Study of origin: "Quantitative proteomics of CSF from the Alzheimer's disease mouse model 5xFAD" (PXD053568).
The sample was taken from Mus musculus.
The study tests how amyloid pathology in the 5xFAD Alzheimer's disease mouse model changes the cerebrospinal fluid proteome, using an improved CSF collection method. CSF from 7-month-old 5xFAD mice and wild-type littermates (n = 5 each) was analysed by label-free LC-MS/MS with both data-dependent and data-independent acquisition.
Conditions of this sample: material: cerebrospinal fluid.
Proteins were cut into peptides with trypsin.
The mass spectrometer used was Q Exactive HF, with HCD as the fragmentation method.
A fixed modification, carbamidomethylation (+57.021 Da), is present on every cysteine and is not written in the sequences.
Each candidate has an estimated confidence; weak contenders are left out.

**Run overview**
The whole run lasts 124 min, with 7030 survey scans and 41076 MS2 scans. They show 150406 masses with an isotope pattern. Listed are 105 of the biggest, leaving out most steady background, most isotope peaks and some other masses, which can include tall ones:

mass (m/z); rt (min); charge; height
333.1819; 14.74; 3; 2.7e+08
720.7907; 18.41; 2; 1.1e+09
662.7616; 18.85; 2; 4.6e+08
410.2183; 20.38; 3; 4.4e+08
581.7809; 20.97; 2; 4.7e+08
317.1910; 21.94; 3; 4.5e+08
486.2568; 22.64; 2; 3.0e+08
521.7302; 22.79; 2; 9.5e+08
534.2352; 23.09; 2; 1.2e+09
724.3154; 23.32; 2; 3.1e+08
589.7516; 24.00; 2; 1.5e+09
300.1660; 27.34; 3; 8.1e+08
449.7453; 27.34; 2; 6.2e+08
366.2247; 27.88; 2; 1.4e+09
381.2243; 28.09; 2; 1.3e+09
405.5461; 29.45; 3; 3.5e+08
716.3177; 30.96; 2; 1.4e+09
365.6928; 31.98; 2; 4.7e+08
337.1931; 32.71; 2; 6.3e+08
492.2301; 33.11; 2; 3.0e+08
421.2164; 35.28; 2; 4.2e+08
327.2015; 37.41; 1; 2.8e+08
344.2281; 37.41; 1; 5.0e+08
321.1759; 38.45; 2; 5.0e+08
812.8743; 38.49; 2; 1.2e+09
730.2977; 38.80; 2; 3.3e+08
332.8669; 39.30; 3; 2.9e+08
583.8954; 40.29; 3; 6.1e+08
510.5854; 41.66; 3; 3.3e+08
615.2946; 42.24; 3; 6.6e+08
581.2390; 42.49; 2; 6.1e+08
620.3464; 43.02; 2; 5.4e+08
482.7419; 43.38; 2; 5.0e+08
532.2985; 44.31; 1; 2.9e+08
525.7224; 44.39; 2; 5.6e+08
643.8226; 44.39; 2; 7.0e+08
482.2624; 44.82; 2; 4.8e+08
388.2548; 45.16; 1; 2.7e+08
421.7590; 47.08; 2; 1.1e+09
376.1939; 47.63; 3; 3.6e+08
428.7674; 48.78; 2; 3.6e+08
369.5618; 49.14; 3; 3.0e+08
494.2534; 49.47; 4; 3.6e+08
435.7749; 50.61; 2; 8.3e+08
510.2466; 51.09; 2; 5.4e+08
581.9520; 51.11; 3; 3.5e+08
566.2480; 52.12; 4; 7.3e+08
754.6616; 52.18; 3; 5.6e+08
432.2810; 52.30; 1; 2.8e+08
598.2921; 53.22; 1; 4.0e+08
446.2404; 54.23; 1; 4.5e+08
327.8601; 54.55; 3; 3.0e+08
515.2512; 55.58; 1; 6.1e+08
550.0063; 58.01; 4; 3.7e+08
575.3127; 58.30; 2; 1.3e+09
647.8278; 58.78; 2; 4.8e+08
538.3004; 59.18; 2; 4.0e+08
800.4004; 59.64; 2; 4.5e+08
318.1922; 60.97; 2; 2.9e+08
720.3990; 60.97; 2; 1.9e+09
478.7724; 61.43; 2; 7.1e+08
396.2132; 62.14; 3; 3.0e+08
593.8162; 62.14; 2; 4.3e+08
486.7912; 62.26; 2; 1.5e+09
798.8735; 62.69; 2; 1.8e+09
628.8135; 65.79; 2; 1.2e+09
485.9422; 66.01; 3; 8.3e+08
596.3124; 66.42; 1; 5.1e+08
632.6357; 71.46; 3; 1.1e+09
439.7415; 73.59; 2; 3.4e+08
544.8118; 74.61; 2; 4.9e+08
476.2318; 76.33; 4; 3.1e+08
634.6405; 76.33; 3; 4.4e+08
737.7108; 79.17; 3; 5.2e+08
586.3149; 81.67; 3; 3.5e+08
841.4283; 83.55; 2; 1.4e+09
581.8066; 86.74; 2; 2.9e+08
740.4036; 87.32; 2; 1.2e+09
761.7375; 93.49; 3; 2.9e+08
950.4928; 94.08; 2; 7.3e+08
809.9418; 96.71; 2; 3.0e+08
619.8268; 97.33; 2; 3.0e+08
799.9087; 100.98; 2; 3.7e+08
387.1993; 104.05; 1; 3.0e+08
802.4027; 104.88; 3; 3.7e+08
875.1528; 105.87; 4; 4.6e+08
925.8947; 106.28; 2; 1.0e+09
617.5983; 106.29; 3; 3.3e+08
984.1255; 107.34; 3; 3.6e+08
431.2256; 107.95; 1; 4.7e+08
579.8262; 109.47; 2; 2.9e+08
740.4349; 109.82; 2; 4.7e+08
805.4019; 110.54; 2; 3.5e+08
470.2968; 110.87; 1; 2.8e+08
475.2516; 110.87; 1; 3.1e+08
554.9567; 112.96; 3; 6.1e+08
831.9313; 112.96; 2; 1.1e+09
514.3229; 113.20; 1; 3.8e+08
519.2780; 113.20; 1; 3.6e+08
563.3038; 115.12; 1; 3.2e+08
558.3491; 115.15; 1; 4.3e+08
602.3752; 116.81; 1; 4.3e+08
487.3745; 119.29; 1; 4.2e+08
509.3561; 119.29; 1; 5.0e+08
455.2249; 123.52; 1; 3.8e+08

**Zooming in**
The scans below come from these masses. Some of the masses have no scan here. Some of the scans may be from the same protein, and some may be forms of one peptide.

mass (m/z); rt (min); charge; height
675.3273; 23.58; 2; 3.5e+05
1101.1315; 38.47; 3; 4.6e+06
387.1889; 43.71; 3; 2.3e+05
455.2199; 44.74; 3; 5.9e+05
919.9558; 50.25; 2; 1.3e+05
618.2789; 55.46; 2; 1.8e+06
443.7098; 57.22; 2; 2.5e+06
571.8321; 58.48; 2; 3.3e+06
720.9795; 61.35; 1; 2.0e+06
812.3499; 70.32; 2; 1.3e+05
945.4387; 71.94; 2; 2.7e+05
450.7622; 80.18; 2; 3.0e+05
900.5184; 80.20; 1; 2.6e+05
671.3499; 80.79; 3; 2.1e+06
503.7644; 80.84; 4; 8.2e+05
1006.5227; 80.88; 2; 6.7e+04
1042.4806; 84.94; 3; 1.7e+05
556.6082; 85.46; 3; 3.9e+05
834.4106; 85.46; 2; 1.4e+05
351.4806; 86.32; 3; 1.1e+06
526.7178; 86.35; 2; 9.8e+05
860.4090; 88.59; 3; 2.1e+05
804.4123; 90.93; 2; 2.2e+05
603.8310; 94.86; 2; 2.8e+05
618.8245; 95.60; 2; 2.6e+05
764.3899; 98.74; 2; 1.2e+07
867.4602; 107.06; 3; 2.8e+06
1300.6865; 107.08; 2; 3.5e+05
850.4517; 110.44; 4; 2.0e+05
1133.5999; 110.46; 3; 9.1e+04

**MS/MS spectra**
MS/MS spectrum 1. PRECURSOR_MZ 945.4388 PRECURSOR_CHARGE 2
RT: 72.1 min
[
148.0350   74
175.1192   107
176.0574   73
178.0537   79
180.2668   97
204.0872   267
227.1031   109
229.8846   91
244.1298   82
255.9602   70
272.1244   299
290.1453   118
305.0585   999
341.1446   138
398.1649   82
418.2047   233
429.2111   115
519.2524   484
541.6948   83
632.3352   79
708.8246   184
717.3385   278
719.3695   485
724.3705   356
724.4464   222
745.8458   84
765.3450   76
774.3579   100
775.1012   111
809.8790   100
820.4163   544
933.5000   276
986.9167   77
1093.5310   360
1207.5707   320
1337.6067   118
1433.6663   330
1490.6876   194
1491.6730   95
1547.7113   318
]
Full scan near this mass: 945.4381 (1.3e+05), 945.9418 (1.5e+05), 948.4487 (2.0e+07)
Candidates:
#1 DGVAGGPENCLTSLTQDR, 99%
Protein: Adhesion G protein-coupled receptor B1 (Adgrb1, Q3UHD1)
Fragment ions:
175.1192  y1
227.1031  int(PE)
244.1298  a3
272.1244  b3
290.1453  y2
341.1446  int(PEN)
398.1649  int(GPEN)
418.2047  y3
519.2524  y4
632.3352  y5
708.8246  y12-NH3++
717.3385  y12++
719.3695  y6
745.8458  y13++
774.3579  y14++
809.8790  y15++
820.4163  y7
933.5000  y8
1093.5310  y9
1207.5707  y10
1433.6663  y12
1490.6876  y13
1547.7113  y14

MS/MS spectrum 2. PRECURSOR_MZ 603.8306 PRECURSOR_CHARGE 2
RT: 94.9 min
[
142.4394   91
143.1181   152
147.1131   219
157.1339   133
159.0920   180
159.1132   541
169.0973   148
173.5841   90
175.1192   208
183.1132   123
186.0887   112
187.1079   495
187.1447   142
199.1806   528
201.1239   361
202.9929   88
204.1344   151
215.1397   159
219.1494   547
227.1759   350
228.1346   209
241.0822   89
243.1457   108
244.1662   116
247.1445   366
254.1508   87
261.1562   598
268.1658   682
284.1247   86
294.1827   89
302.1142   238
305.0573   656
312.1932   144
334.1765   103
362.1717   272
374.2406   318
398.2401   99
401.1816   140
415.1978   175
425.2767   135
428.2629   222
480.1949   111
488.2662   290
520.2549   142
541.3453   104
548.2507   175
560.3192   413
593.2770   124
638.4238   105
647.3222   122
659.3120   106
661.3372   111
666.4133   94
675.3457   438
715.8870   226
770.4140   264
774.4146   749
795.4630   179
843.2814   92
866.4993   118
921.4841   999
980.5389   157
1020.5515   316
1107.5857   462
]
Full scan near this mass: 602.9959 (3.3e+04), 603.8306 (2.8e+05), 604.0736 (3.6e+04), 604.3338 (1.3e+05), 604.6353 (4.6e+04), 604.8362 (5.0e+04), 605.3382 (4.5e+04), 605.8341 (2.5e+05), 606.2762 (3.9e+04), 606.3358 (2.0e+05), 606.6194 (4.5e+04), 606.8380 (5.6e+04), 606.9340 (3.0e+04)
Candidates:
#1 VSVFVDWINK, 99%
Protein: Hepatocyte growth factor-like protein (Mst1, P26928)
Fragment ions:
147.1131  y1
159.0920  Imm-W
159.1132  a2
169.0973  b2-H2O
187.1079  b2
219.1494  int(VF-CO)
228.1346  int(IN)
243.1457  y2-H2O
247.1445  int(VF)
261.1562  y2
268.1658  b3-H2O
302.1142  int(DW)
334.1765  int(SVF)
362.1717  int(FVD)
374.2406  y3
401.1816  int(VDW)
415.1978  int(DWI)
548.2507  int(FVDW)
560.3192  y4
675.3457  y5
774.4146  y6
921.4841  y7
1020.5515  y8
1107.5857  y9

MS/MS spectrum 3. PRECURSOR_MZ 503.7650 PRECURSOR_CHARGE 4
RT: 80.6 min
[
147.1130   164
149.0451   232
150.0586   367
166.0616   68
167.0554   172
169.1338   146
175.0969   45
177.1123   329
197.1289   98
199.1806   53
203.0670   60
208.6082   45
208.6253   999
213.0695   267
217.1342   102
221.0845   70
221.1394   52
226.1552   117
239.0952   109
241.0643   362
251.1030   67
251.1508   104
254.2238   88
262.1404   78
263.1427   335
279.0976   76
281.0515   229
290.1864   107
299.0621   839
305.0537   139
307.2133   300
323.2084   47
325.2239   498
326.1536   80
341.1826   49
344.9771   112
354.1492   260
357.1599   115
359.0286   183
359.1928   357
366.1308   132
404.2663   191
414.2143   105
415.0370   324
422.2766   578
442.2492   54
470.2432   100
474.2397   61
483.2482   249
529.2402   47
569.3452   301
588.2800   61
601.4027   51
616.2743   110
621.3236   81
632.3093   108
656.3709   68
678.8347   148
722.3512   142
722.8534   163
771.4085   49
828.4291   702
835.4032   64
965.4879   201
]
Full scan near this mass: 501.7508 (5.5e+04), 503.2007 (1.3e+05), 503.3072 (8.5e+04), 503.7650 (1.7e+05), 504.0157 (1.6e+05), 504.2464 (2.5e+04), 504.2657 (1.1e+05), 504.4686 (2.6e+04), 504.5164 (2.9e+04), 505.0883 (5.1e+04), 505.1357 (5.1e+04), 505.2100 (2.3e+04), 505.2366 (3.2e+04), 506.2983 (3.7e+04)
Candidates:
#1 KPVPFSDYIHPVCLPDK, 99%
Protein: Prothrombin (F2, P19221)
Fragment ions:
147.1130  y1
226.1552  b2
262.1404  y2
307.2133  b3-H2O
325.2239  b3
341.1826  y3-H2O
357.1599  int(PVC)
359.1928  y3
366.1308  int(SDY)
404.2663  b4-H2O
414.2143  int(YIH)
422.2766  b4
470.2432  int(PVCL)
474.2397  y8-H2O++
483.2482  y8++
529.2402  int(DYIH)
569.3452  b5
621.3236  y10++
632.3093  y5
656.3709  b6
678.8347  y11++
722.3512  y12++
722.8534  y12++ 13C
771.4085  b7
828.4291  y7
835.4032  y14-H2O++
965.4879  y8

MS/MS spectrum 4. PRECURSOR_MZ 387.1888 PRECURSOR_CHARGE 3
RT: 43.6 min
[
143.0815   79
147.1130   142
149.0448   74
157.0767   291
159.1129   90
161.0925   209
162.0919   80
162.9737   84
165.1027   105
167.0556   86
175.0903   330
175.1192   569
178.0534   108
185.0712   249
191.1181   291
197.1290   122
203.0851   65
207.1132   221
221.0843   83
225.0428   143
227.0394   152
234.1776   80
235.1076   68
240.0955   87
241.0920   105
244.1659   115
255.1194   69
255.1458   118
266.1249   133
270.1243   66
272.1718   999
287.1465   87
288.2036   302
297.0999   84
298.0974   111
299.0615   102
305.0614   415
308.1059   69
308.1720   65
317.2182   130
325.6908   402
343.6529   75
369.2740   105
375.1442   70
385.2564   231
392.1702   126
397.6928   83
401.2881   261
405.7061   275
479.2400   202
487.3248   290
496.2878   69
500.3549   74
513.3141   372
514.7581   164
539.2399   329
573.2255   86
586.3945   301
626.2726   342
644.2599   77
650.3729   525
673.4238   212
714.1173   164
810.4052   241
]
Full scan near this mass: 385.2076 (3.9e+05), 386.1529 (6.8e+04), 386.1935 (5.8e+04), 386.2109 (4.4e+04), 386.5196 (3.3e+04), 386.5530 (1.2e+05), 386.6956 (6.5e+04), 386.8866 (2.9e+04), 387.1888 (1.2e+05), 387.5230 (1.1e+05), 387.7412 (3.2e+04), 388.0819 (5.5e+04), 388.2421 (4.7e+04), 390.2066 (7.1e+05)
Candidates:
#1 MAFCHQIPR, 99%
Protein: Hepatocyte growth factor-like protein (Mst1, P26928)
Fragment ions:
175.0903  a2
175.1192  y1
203.0851  b2
255.1458  y2-NH3
266.1249  int(HQ)
272.1718  y2
298.0974  int(CH)
308.1059  int(FC)
325.6908  y5++
385.2564  y3
405.7061  y6++
479.2400  y7++
496.2878  y4-NH3
513.3141  y4
514.7581  y8++
539.2399  int(CHQI)
573.2255  int(FCHQ)
650.3729  y5
810.4052  y6

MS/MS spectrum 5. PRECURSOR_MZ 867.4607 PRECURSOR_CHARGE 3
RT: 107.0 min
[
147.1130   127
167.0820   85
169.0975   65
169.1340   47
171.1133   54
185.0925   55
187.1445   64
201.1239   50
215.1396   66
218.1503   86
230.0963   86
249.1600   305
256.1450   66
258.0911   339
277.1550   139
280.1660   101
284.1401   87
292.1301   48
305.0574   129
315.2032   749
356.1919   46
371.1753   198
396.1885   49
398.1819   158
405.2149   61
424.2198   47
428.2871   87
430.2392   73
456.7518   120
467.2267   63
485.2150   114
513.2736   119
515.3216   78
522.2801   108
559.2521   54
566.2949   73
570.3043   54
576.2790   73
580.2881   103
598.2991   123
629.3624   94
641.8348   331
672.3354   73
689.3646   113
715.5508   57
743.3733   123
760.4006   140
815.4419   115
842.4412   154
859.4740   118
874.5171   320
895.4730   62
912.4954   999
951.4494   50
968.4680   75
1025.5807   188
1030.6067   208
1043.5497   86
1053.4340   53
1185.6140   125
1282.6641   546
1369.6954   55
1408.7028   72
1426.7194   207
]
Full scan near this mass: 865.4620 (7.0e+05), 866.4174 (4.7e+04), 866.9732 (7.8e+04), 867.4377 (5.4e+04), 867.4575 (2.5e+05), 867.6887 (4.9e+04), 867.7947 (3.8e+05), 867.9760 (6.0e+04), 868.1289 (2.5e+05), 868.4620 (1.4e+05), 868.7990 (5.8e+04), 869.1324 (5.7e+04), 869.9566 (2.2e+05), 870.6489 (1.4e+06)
Candidates:
#1 LYQGNLAVTTLGSPCLPWNSLPAK, 99%
Protein: Prothrombin (F2, P19221)
Fragment ions:
147.1130  y1
167.0820  int(SP-H2O)
169.0975  int(PA)
171.1133  int(AV)
185.0925  int(SP)
187.1445  int(TL-CO)
201.1239  y2-NH3
215.1396  int(TL)
218.1503  y2
230.0963  int(PC-CO)
249.1600  a2
256.1450  int(PW-CO)
258.0911  int(PC)
277.1550  b2
284.1401  int(PW)
292.1301  int(YQ)
315.2032  y3
356.1919  int(GNLA)
371.1753  int(PCL)
398.1819  int(PWN)
405.2149  b3
428.2871  y4
456.7518  y8++
485.2150  int(PWNS)
515.3216  y5
559.2521  b5-NH3
576.2790  b5
598.2991  int(PWNSL)
629.3624  y6
641.8348  y11++
672.3354  b6-NH3
689.3646  b6
743.3733  b7-NH3
760.4006  b7
815.4419  y7
842.4412  b8-NH3
859.4740  b8
895.4730  y8-NH3
912.4954  y8
1025.5807  y9
1043.5497  b10-H2O
1185.6140  y10
1282.6641  y11
1369.6954  y12
1408.7028  y13-H2O
1426.7194  y13

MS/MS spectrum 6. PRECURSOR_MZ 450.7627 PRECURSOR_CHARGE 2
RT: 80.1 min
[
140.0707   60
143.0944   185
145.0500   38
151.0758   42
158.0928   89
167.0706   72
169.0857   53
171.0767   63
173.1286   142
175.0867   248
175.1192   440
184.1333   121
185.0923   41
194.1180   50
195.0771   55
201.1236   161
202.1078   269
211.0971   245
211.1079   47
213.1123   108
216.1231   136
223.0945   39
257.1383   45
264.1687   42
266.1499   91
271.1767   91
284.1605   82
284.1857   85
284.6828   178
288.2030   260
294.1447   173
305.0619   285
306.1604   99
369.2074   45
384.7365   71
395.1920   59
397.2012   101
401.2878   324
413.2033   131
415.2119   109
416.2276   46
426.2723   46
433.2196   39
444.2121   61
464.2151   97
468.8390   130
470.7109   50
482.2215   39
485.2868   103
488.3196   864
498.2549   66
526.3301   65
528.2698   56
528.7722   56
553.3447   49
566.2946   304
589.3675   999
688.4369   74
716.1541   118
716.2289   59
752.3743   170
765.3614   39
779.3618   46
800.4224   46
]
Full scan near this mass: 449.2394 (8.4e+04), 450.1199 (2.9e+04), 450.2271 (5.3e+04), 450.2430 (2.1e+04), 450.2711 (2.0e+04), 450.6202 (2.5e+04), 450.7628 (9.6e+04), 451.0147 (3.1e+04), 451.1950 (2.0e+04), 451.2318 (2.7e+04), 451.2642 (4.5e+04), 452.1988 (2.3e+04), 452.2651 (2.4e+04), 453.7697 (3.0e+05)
Candidates:
#1 [Gln->pyro-Glu]-QTVTSLLR, 99%
Protein: Prothrombin (F2, P19221)
Fragment ions:
158.0928  y1-NH3
173.1286  int(TV-CO)
175.1192  y1
185.0923  a2
195.0771  b2-H2O
201.1236  int(TV)
271.1767  y2-NH3
284.1605  a3
288.2030  y2
294.1447  b3-H2O
395.1920  b4-H2O
401.2878  y3
413.2033  b4
482.2215  b5-H2O
488.3196  y4
589.3675  y5
688.4369  y6

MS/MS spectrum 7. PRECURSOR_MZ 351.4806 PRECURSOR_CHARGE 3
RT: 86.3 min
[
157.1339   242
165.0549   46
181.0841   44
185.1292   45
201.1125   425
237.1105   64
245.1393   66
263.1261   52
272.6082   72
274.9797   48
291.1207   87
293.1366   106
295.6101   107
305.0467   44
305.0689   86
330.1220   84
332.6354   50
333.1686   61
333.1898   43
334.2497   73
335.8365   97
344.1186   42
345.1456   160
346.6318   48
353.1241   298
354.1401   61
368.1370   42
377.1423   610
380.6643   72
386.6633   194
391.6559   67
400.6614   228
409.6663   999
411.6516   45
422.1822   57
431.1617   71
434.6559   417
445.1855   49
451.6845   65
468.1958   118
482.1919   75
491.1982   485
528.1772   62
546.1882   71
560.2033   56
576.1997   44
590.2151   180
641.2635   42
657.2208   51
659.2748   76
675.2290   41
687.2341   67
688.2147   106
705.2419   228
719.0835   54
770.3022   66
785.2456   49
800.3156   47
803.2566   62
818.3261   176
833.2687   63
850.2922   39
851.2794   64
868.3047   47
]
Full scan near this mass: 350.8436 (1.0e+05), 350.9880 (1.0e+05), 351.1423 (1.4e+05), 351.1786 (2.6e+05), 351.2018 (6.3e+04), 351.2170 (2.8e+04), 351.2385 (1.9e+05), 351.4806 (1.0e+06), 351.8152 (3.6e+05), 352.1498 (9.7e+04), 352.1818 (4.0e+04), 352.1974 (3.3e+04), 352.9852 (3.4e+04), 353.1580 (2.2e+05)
Candidates:
#1 YAELDFEK and a calcium ion in place of two protons (+37.947 Da), position not fixed by the fragments, 90%
Protein: Adhesion G protein-coupled receptor B1 (Adgrb1, Q3UHD1)
Fragment ions:
345.1456  y5++
400.6614  y6-H2O++
409.6663  y6++
445.1855  y7++
576.1997  y4
800.3156  y6-H2O
818.3261  y6

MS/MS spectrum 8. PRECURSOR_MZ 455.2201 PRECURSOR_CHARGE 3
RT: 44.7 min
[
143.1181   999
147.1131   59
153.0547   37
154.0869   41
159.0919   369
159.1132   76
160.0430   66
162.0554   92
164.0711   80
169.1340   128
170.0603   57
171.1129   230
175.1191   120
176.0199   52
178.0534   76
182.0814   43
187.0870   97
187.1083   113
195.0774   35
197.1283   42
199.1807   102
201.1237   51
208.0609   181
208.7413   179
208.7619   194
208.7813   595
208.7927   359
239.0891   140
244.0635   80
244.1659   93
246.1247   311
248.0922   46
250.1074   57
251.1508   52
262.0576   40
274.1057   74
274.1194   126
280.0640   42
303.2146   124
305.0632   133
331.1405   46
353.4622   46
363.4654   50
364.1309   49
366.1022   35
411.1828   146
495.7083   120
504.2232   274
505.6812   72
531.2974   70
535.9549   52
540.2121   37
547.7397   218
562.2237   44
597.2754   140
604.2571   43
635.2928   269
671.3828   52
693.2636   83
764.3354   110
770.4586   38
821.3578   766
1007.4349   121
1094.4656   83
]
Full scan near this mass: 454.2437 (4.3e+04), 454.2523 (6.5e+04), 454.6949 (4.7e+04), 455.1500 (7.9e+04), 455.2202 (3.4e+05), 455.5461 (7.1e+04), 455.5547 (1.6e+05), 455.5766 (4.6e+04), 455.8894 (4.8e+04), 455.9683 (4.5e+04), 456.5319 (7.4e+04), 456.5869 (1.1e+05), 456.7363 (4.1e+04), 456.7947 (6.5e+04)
Candidates:
#1 GIVSWGEGCDRK, 99%
Protein: Prothrombin (F2, P19221)
Fragment ions:
143.1181  a2
147.1131  y1
159.0919  Imm-W
159.1132  int(VS-CO)
171.1129  b2
187.1083  int(VS)
246.1247  int(SW-CO)
274.1194  int(SW)
303.2146  y2
331.1405  int(SWG)
411.1828  y7++
495.7083  y8-NH3++
504.2232  y8++
547.7397  y9++
597.2754  y10++
635.2928  y5
764.3354  y6
821.3578  y7
1007.4349  y8
1094.4656  y9

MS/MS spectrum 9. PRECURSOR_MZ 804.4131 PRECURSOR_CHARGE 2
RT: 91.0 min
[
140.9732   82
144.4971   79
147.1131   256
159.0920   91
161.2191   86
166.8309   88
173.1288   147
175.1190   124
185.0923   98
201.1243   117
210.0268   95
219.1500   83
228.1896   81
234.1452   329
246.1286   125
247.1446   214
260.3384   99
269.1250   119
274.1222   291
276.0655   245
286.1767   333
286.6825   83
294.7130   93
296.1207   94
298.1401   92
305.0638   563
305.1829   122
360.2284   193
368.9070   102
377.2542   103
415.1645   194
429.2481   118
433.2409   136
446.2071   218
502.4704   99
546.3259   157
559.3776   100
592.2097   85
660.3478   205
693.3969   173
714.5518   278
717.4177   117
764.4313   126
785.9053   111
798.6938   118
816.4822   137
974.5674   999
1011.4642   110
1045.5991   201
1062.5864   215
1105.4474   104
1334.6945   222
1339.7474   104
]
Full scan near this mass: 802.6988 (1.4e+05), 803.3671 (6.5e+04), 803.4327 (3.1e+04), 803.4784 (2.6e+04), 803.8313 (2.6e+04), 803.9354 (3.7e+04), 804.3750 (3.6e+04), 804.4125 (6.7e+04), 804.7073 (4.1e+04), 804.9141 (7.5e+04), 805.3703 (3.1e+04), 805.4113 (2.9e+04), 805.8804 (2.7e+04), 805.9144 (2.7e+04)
Candidates:
#1 LCDSSAPLAFLQASK, 99%
Protein: Adhesion G protein-coupled receptor B1 (Adgrb1, Q3UHD1)
Fragment ions:
147.1131  y1
234.1452  y2
246.1286  a2
274.1222  b2
305.1829  y3
429.2481  int(PLAF)
433.2409  y4
546.3259  y5
693.3969  y6
764.4313  y7
974.5674  y9
1045.5991  y10
1334.6945  y13

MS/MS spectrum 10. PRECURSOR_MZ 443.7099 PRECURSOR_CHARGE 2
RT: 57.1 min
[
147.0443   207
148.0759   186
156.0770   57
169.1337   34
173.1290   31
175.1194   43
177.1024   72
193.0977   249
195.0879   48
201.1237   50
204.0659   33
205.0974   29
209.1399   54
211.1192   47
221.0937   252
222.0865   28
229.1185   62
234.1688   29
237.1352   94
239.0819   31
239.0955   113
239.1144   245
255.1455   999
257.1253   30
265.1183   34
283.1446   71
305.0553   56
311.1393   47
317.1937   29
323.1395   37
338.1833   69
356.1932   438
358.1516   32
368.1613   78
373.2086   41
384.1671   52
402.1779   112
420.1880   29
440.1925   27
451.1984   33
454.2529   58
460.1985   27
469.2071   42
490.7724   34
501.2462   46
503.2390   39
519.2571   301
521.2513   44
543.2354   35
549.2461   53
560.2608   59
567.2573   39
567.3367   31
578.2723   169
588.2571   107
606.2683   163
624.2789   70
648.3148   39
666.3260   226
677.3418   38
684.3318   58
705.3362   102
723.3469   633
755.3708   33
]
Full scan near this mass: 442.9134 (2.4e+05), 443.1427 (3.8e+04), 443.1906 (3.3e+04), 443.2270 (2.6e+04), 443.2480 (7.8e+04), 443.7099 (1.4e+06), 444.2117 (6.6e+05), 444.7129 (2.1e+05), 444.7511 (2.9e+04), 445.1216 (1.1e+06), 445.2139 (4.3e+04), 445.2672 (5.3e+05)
Candidates:
#1 YGFYTHV, 99%
Protein: Prothrombin (F2, P19221)
Fragment ions:
177.1024  int(GF-CO)
193.0977  a2
205.0974  int(GF)
211.1192  int(TH-CO)
221.0937  b2
237.1352  y2-H2O
239.1144  int(TH)
255.1455  y2
265.1183  int(YT)
283.1446  int(FY-CO)
311.1393  int(FY)
338.1833  y3-H2O
356.1932  y3
368.1613  b3
384.1671  int(YTH-H2O)
402.1779  int(YTH)
469.2071  int(GFYT)
501.2462  y4-H2O
519.2571  y4
549.2461  int(FYTH)
648.3148  y5-H2O
666.3260  y5
705.3362  y6-H2O
723.3469  y6

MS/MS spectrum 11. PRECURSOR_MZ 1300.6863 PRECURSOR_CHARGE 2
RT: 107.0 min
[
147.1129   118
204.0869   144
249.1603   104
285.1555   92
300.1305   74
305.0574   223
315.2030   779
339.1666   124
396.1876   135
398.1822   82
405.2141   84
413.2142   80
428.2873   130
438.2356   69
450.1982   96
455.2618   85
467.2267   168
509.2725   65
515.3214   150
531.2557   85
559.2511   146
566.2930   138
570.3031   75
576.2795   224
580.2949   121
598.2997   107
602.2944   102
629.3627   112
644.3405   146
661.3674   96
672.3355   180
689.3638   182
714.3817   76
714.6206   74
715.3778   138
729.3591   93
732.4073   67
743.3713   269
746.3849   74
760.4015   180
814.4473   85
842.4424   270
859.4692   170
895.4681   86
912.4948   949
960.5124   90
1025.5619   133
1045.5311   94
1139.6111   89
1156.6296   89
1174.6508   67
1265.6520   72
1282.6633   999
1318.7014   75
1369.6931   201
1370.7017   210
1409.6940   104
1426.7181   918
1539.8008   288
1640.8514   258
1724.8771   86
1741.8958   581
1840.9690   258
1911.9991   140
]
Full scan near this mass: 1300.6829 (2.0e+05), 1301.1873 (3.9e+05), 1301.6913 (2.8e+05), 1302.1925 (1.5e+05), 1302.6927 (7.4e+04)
Same neutral mass as scan 5, in a different charge state and at about the same time. Shared peaks include scan 5's y3, y4, y5, y6, y8, y11, y12 and y13.
Candidates:
#1 LYQGNLAVTTLGSPCLPWNSLPAK, 99%
Protein: Prothrombin (F2, P19221)
Fragment ions:
147.1129  y1
249.1603  a2
285.1555  int(GNL)
300.1305  int(QGN)
315.2030  y3
398.1822  int(PWN)
405.2141  b3
413.2142  int(QGNL)
428.2873  y4
515.3214  y5
559.2511  b5-NH3
576.2795  b5
598.2997  int(PWNSL)
629.3627  y6
661.3674  a6
672.3355  b6-NH3
689.3638  b6
732.4073  a7
743.3713  b7-NH3
760.4015  b7
842.4424  b8-NH3
859.4692  b8
895.4681  y8-NH3
912.4948  y8
960.5124  b9
1156.6296  b11-H2O
1174.6508  b11
1282.6633  y11
1318.7014  b13
1369.6931  y12
1370.7017  y12 13C
1409.6940  y13-NH3
1426.7181  y13
1539.8008  y14
1640.8514  y15
1724.8771  y16-NH3
1741.8958  y16
1840.9690  y17
1911.9991  y18

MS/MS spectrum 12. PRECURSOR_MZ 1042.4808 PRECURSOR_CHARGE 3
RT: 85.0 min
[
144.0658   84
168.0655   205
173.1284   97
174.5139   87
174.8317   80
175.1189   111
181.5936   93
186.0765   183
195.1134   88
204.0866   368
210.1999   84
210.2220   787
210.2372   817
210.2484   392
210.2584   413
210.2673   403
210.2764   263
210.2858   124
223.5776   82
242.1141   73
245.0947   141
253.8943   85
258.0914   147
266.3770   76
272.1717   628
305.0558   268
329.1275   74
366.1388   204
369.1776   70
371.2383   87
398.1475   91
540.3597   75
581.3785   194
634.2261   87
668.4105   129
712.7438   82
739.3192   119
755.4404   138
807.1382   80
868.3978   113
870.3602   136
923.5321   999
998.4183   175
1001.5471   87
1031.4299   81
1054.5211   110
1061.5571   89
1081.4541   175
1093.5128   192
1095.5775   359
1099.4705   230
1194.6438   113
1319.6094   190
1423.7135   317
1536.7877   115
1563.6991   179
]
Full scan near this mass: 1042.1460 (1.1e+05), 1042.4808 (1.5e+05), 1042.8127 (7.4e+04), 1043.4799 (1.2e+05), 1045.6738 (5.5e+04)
Candidates:
#1 SSHPCGIMQTPCACLGGDVGDPASSPLVPR via the M+2 peak, 99%
Protein: Adhesion G protein-coupled receptor B1 (Adgrb1, Q3UHD1)
Fragment ions:
175.1189  y1
272.1717  y2
329.1275  int(PCA)
369.1776  int(VGDP)
371.2383  y3
581.3785  y5
668.4105  y6
739.3192  b7
755.4404  y7
870.3602  b8
923.5321  y9
998.4183  b9
1081.4541  b10-H2O
1095.5775  y11
1099.4705  b10
1194.6438  y12
1423.7135  y15
1536.7877  y16

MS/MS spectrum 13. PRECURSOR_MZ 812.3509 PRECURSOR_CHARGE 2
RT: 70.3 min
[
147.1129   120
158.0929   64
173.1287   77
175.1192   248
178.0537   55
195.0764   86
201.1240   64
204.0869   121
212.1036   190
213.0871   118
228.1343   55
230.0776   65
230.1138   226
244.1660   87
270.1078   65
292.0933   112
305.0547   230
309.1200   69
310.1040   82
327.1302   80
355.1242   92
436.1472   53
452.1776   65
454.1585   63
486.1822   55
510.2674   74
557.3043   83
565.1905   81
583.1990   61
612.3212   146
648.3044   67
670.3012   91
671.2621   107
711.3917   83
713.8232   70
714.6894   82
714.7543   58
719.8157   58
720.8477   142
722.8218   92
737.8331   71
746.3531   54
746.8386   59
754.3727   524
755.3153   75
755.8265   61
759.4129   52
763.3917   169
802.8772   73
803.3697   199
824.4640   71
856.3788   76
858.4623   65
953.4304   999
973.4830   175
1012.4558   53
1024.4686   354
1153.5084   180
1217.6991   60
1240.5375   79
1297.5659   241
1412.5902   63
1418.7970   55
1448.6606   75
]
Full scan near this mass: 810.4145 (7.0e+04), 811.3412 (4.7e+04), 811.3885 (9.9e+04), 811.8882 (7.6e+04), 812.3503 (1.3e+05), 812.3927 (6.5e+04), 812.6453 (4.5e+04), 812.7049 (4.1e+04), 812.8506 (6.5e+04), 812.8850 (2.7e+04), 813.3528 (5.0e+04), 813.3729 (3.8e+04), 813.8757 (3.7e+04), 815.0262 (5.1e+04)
Candidates:
#1 NPDGSEAPWCFTSR, 99%
Protein: Hepatocyte growth factor-like protein (Mst1, P26928)
Fragment ions:
158.0929  y1-NH3
175.1192  y1
195.0764  b2-NH3
212.1036  b2
213.0871  int(PD)
270.1078  int(PDG)
309.1200  b3-H2O
310.1040  b3-NH3
327.1302  b3
454.1585  b5-NH3
486.1822  int(PDGSE)
510.2674  y4
583.1990  b6-NH3
670.3012  y5
671.2621  b7
856.3788  y6
953.4304  y7
1024.4686  y8
1153.5084  y9
1240.5375  y10
1297.5659  y11
1412.5902  y12

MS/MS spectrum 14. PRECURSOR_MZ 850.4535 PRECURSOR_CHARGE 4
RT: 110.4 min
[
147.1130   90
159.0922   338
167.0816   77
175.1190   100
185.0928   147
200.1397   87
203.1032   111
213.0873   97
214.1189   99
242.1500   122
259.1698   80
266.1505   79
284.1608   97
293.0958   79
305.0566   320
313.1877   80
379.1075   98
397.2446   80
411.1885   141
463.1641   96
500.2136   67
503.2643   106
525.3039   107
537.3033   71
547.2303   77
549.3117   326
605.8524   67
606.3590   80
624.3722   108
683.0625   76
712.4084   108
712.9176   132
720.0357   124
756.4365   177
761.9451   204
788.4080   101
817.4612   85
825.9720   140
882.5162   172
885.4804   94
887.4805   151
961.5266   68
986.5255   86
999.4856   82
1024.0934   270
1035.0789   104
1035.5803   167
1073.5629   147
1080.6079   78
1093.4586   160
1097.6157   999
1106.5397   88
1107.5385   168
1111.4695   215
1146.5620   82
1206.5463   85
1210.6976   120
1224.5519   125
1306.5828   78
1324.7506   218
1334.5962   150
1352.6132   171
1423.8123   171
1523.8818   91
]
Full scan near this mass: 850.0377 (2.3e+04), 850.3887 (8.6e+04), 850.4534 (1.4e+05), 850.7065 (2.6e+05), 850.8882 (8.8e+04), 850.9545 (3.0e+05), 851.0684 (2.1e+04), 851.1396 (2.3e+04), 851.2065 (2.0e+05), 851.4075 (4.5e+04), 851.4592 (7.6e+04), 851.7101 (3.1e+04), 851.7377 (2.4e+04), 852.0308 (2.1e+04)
Candidates:
#1 ETWTTNINEIQPSVLQVVNLPIVERPVCK plus a sodium ion in place of a proton (+21.982 Da), site not determined, 90%
Protein: Prothrombin (F2, P19221)
Fragment ions:
147.1130  y1
159.0922  Imm-W
167.0816  int(PS-H2O)
185.0928  int(PS)
203.1032  a2
213.0873  b2-H2O
214.1189  int(VN)
242.1500  int(IQ)
266.1505  int(PSV-H2O)
284.1608  int(PSV)
313.1877  int(VVN)
397.2446  int(PSVL)
500.2136  b4-H2O
503.2643  y4
525.3039  int(PSVLQ)
549.3117  y9++
605.8524  y10++
606.3590  y10++ 13C
624.3722  int(PSVLQV)
683.0625  y18+++
712.4084  y12++
761.9451  y13++
788.4080  y6
817.4612  y14-NH3++
825.9720  y14++
882.5162  y15++
887.4805  y7
1024.0934  y18++
1093.4586  b9-H2O
1097.6157  y9
1111.4695  b9
1206.5463  b10-H2O
1210.6976  y10
1224.5519  b10
1324.7506  y11
1334.5962  b11-H2O
1352.6132  b11
1423.8123  y12

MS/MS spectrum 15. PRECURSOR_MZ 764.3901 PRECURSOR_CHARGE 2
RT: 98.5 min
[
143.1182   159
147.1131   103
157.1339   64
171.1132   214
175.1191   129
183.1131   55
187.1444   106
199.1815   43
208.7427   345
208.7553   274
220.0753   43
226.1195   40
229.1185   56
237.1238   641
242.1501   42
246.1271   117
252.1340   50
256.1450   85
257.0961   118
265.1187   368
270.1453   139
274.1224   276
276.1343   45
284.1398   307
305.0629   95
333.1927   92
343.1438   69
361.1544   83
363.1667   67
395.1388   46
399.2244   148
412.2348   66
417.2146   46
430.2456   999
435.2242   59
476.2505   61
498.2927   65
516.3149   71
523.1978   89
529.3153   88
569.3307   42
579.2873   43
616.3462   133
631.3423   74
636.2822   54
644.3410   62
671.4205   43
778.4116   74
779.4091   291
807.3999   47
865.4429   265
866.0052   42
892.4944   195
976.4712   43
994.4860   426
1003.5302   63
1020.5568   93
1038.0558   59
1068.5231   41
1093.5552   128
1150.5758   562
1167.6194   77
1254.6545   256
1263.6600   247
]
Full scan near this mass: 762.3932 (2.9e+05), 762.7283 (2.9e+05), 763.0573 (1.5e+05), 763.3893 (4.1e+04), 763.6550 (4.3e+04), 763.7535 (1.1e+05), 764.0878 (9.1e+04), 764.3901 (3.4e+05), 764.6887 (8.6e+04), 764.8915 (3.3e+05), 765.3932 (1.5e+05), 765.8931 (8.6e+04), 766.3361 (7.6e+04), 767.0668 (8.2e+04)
Candidates:
#1 TYLGVESFDEVLR, 99%
Protein: Adhesion G protein-coupled receptor B1 (Adgrb1, Q3UHD1)
Fragment ions:
175.1191  y1
237.1238  a2
265.1187  b2
399.2244  int(LGVE)
417.2146  b4-H2O
435.2242  b4
516.3149  y4
631.3423  y5
778.4116  y6
865.4429  y7
976.4712  y8-H2O
994.4860  y8
1093.5552  y9
1150.5758  y10
1263.6600  y11

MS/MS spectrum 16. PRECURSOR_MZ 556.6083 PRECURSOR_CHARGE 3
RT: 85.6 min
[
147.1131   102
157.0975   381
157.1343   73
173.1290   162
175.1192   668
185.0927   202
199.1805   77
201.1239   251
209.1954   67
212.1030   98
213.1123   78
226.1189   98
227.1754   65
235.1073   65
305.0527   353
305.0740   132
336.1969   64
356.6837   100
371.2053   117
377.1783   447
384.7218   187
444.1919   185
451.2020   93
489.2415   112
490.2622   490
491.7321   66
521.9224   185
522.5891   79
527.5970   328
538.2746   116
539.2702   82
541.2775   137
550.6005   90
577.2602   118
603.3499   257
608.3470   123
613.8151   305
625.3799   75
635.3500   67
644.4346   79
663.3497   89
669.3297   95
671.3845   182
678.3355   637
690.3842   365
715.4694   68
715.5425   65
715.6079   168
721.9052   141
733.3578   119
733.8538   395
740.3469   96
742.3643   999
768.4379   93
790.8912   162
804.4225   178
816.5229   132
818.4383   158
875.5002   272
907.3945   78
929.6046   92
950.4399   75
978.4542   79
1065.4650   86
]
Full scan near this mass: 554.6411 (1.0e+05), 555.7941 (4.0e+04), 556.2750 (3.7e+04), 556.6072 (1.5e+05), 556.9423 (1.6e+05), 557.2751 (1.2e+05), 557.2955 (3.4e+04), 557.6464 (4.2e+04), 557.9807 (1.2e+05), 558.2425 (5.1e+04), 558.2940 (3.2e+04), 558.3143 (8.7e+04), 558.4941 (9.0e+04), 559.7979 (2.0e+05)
Candidates:
#1 SPQELLCGASLISDR + a sodium ion in place of a proton (+21.982 Da) (site open), 90%
Protein: Prothrombin (F2, P19221)
Fragment ions:
157.0975  a2
173.1290  int(SL-CO)
175.1192  y1
185.0927  b2
199.1805  int(LL-CO)
201.1239  int(SL)
226.1189  int(PQ)
227.1754  int(LL)
377.1783  y3
490.2622  y4
527.5970  y14+++
550.6005  precursor-H2O+++
577.2602  b5
603.3499  y5
669.3297  y12-H2O++
678.3355  y12++
690.3842  y6
733.3578  y13-H2O++
733.8538  y13-NH3++
742.3643  y13++
790.8912  y14++
818.4383  y8
907.3945  b8
1065.4650  b10

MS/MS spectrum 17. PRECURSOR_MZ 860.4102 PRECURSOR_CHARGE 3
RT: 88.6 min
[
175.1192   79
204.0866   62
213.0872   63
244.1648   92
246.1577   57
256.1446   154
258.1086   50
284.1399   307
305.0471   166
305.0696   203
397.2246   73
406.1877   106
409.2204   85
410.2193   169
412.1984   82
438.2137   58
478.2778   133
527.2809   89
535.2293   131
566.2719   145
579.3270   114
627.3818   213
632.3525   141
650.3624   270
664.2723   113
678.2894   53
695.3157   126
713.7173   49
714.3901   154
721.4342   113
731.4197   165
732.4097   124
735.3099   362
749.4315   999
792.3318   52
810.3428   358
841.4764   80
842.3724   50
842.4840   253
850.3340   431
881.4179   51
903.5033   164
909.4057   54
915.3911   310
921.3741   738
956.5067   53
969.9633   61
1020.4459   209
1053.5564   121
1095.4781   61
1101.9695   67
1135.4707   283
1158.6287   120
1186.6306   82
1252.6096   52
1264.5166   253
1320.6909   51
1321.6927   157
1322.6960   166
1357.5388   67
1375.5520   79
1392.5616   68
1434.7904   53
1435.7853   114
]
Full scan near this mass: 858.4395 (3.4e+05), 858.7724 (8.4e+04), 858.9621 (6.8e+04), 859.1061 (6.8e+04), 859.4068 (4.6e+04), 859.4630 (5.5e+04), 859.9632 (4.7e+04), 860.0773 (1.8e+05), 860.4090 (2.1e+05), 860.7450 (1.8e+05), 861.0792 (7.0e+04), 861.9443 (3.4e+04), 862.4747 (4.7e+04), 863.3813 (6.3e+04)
Candidates:
#1 NLLHTAVPGPWQEDVADAEECAR via the M+1 peak, 99%
Protein: Hepatocyte growth factor-like protein (Mst1, P26928)
Fragment ions:
175.1192  y1
246.1577  y2
256.1446  int(PW-CO)
258.1086  int(QE)
284.1399  int(PW)
406.1877  y3
409.2204  int(HTAV)
412.1984  int(PWQ)
438.2137  int(PGPW)
478.2778  b4
535.2293  y4
566.2719  int(PGPWQ)
579.3270  b5
632.3525  b6-H2O
650.3624  b6
664.2723  y5
695.3157  int(PGPWQE)
721.4342  a7
731.4197  b7-H2O
732.4097  b7-NH3
735.3099  y6
749.4315  b7
850.3340  y7
903.5033  b9
915.3911  y16++
921.3741  y8
1020.4459  y9
1135.4707  y10
1186.6306  b11
1264.5166  y11
1375.5520  y12-NH3
1392.5616  y12

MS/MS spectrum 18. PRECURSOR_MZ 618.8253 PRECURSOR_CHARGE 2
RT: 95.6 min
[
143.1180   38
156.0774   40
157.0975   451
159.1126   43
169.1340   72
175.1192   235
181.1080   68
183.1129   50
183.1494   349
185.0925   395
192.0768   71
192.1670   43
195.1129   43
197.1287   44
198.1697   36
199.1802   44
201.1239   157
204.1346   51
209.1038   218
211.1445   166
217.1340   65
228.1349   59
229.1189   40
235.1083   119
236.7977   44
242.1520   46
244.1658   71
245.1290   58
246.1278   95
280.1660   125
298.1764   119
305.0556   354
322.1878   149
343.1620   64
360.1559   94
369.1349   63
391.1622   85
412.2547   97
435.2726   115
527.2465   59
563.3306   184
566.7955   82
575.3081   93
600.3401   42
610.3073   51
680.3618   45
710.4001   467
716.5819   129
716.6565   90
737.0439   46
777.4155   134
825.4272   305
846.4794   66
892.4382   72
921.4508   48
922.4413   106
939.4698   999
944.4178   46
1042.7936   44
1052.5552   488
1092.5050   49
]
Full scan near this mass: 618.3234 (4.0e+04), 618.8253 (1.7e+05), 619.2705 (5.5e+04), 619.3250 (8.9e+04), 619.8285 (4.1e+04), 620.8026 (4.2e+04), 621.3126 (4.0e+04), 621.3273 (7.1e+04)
Candidates:
#1 SPLNDFQLFR, 99%
Protein: Hepatocyte growth factor-like protein (Mst1, P26928)
Fragment ions:
157.0975  a2
175.1192  y1
183.1494  int(PL-CO)
185.0925  b2
211.1445  int(PL)
228.1349  int(LN)
242.1520  int(QL)
280.1660  b3-H2O
298.1764  b3
322.1878  y2
343.1620  int(LND)
391.1622  int(DFQ)
435.2726  y3
527.2465  b5
563.3306  y4
566.7955  y9-NH3++
575.3081  y9++
610.3073  precursor-NH3++
710.4001  y5
825.4272  y6
921.4508  y7-H2O
922.4413  y7-NH3
939.4698  y7
1052.5552  y8

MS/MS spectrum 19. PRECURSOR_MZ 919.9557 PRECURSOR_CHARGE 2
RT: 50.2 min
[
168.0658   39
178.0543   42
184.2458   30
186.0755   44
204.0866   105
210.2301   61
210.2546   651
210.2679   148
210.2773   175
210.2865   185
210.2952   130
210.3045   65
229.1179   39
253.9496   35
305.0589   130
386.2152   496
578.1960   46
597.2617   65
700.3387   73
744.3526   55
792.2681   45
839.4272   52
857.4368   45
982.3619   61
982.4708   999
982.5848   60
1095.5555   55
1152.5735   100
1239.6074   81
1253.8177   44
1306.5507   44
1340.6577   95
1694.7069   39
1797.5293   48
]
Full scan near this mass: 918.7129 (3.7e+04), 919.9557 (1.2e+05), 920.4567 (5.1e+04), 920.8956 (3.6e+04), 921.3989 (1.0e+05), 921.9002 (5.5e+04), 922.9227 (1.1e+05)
Candidates:
#1 AALDQTSGLPGGAAQDPGGR, 90%
Protein: A disintegrin and metalloproteinase with thrombospondin motifs 2 (Adamts2, Q8C9W3)
Fragment ions:
229.1179  int(LD)
386.2152  y4
700.3387  y7
744.3526  b8
839.4272  b9-H2O
857.4368  b9
982.4708  y11
1095.5555  y12
1152.5735  y13
1239.6074  y14
1340.6577  y15

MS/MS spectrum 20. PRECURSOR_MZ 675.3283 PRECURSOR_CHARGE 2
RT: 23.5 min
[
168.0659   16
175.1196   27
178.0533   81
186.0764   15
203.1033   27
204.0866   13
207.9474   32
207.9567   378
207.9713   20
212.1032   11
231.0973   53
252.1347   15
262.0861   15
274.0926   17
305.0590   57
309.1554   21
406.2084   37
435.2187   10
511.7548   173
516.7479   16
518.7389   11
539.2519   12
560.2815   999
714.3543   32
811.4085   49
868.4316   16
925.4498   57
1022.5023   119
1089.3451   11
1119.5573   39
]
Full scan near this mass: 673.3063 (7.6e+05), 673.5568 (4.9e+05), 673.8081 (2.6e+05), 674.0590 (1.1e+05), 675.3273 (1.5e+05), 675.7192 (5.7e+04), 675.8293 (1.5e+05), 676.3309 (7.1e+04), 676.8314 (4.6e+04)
Candidates:
#1 TEPPGGPPGQGAER, 99%
Protein: A disintegrin and metalloproteinase with thrombospondin motifs 2 (Adamts2, Q8C9W3)
Fragment ions:
175.1196  y1
203.1033  a2
212.1032  int(PGG)
231.0973  b2
252.1347  int(PPG)
309.1554  int(PPGG)
406.2084  y8++
511.7548  y11++
539.2519  b6
560.2815  y5
714.3543  y7
811.4085  y8
868.4316  y9
925.4498  y10
1022.5023  y11
1119.5573  y12

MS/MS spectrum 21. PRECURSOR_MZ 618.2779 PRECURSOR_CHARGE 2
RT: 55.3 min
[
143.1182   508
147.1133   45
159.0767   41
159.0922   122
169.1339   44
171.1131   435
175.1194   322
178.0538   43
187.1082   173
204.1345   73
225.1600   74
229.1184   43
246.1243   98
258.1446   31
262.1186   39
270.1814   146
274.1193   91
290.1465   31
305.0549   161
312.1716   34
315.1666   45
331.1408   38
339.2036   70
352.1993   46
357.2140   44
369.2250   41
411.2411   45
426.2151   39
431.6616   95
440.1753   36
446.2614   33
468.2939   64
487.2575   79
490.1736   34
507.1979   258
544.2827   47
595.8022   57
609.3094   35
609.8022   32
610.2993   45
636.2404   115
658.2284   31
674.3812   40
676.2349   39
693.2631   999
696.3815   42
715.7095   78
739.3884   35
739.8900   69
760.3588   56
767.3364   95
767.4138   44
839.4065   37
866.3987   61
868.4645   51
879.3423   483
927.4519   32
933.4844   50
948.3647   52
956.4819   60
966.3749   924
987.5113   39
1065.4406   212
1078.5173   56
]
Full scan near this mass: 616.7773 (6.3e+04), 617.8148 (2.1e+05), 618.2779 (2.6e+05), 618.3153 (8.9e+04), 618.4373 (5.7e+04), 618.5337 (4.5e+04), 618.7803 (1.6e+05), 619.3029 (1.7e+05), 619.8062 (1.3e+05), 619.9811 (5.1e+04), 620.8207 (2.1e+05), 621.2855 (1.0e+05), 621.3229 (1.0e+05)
Relative to scan 8, the neutral mass is about 128.10 Da lighter. The peaks in common include scan 8's b2. Moved by the same mass: that scan's y2 to 175.1194 (y1 here), y5 to 507.1979 (y4 here), y6 to 636.2404 (y5 here), y7 to 693.2631 (y6 here), y8 to 879.3423 (y7 here).
Candidates:
#1 GIVSWGEGCDR, 99%
Protein: Prothrombin (F2, P19221)
Fragment ions:
143.1182  a2
159.0922  Imm-W
171.1131  b2
175.1194  y1
187.1082  int(VS)
246.1243  int(SW-CO)
270.1814  b3
274.1193  int(SW)
290.1465  y2
331.1408  int(SWG)
339.2036  b4-H2O
357.2140  b4
431.6616  y7-NH3++
440.1753  y7++
490.1736  y4-NH3
507.1979  y4
636.2404  y5
676.2349  y6-NH3
693.2631  y6
879.3423  y7
948.3647  y8-H2O
966.3749  y8
1065.4406  y9

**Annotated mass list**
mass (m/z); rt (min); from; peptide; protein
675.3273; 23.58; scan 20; TEPPGGPPGQGAER; Adamts2
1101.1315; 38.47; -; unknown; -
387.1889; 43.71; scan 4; MAFCHQIPR; Mst1
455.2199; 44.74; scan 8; GIVSWGEGCDRK; F2
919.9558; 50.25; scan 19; AALDQTSGLPGGAAQDPGGR; Adamts2
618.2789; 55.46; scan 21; GIVSWGEGCDR; F2
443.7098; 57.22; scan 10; YGFYTHV; F2
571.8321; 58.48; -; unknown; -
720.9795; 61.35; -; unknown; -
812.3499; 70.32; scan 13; NPDGSEAPWCFTSR; Mst1
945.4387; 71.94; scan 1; DGVAGGPENCLTSLTQDR; Adgrb1
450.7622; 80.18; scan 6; [Gln->pyro-Glu]-QTVTSLLR; F2
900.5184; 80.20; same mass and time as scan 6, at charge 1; [Gln->pyro-Glu]-QTVTSLLR; F2
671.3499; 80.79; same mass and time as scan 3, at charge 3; KPVPFSDYIHPVCLPDK; F2
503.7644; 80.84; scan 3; KPVPFSDYIHPVCLPDK; F2
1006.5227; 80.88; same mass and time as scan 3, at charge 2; KPVPFSDYIHPVCLPDK; F2
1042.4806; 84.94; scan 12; SSHPCGIMQTPCACLGGDVGDPASSPLVPR via the M+2 peak; Adgrb1
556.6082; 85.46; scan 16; SPQELLCGASLISDR, carrying a sodium ion in place of a proton (+21.982 Da) at an undetermined site; F2
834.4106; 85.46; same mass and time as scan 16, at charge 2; SPQELLCGASLISDR with a sodium ion in place of a proton (+21.982 Da); the site is not settled; F2
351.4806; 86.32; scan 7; YAELDFEK plus a calcium ion in place of two protons (+37.947 Da), site not determined; Adgrb1
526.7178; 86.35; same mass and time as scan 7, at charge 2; YAELDFEK plus a calcium ion in place of two protons (+37.947 Da), site not determined; Adgrb1
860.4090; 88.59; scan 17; NLLHTAVPGPWQEDVADAEECAR via the M+1 peak; Mst1
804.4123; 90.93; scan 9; LCDSSAPLAFLQASK; Adgrb1
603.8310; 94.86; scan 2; VSVFVDWINK; Mst1
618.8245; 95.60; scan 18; SPLNDFQLFR; Mst1
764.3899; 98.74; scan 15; TYLGVESFDEVLR; Adgrb1
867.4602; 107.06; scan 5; LYQGNLAVTTLGSPCLPWNSLPAK; F2
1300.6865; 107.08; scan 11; LYQGNLAVTTLGSPCLPWNSLPAK; F2
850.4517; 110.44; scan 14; ETWTTNINEIQPSVLQVVNLPIVERPVCK with a sodium ion in place of a proton (+21.982 Da) (unlocalised); F2
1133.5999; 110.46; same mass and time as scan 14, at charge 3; ETWTTNINEIQPSVLQVVNLPIVERPVCK with a sodium ion in place of a proton (+21.982 Da) (unlocalised); F2

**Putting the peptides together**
- Scans 1, 7, 9, 12 and 15: 5 peptides of Adhesion G protein-coupled receptor B1 (Adgrb1, Q3UHD1). These scans cover residues 113-140, 202-231, 238-255 and 1475-1482 of its 1582 residues.
- Scans 2, 4, 13, 17 and 18: 5 peptides of Hepatocyte growth factor-like protein (Mst1, P26928). These scans cover residues 21-30, 36-58, 343-356, 361-369 and 702-711 of its 716 residues.
- Scans 3, 5, 6, 8, 10, 11, 14, 16 and 21: 8 peptides of Prothrombin (F2, P19221). These scans cover residues 222-245, 382-396, 467-491, 506-534, 583-594 and 597-603 of its 618 residues.
- Scans 19 and 20: 2 peptides of A disintegrin and metalloproteinase with thrombospondin motifs 2 (Adamts2, Q8C9W3). These scans cover residues 42-55 and 88-107 of its 1213 residues.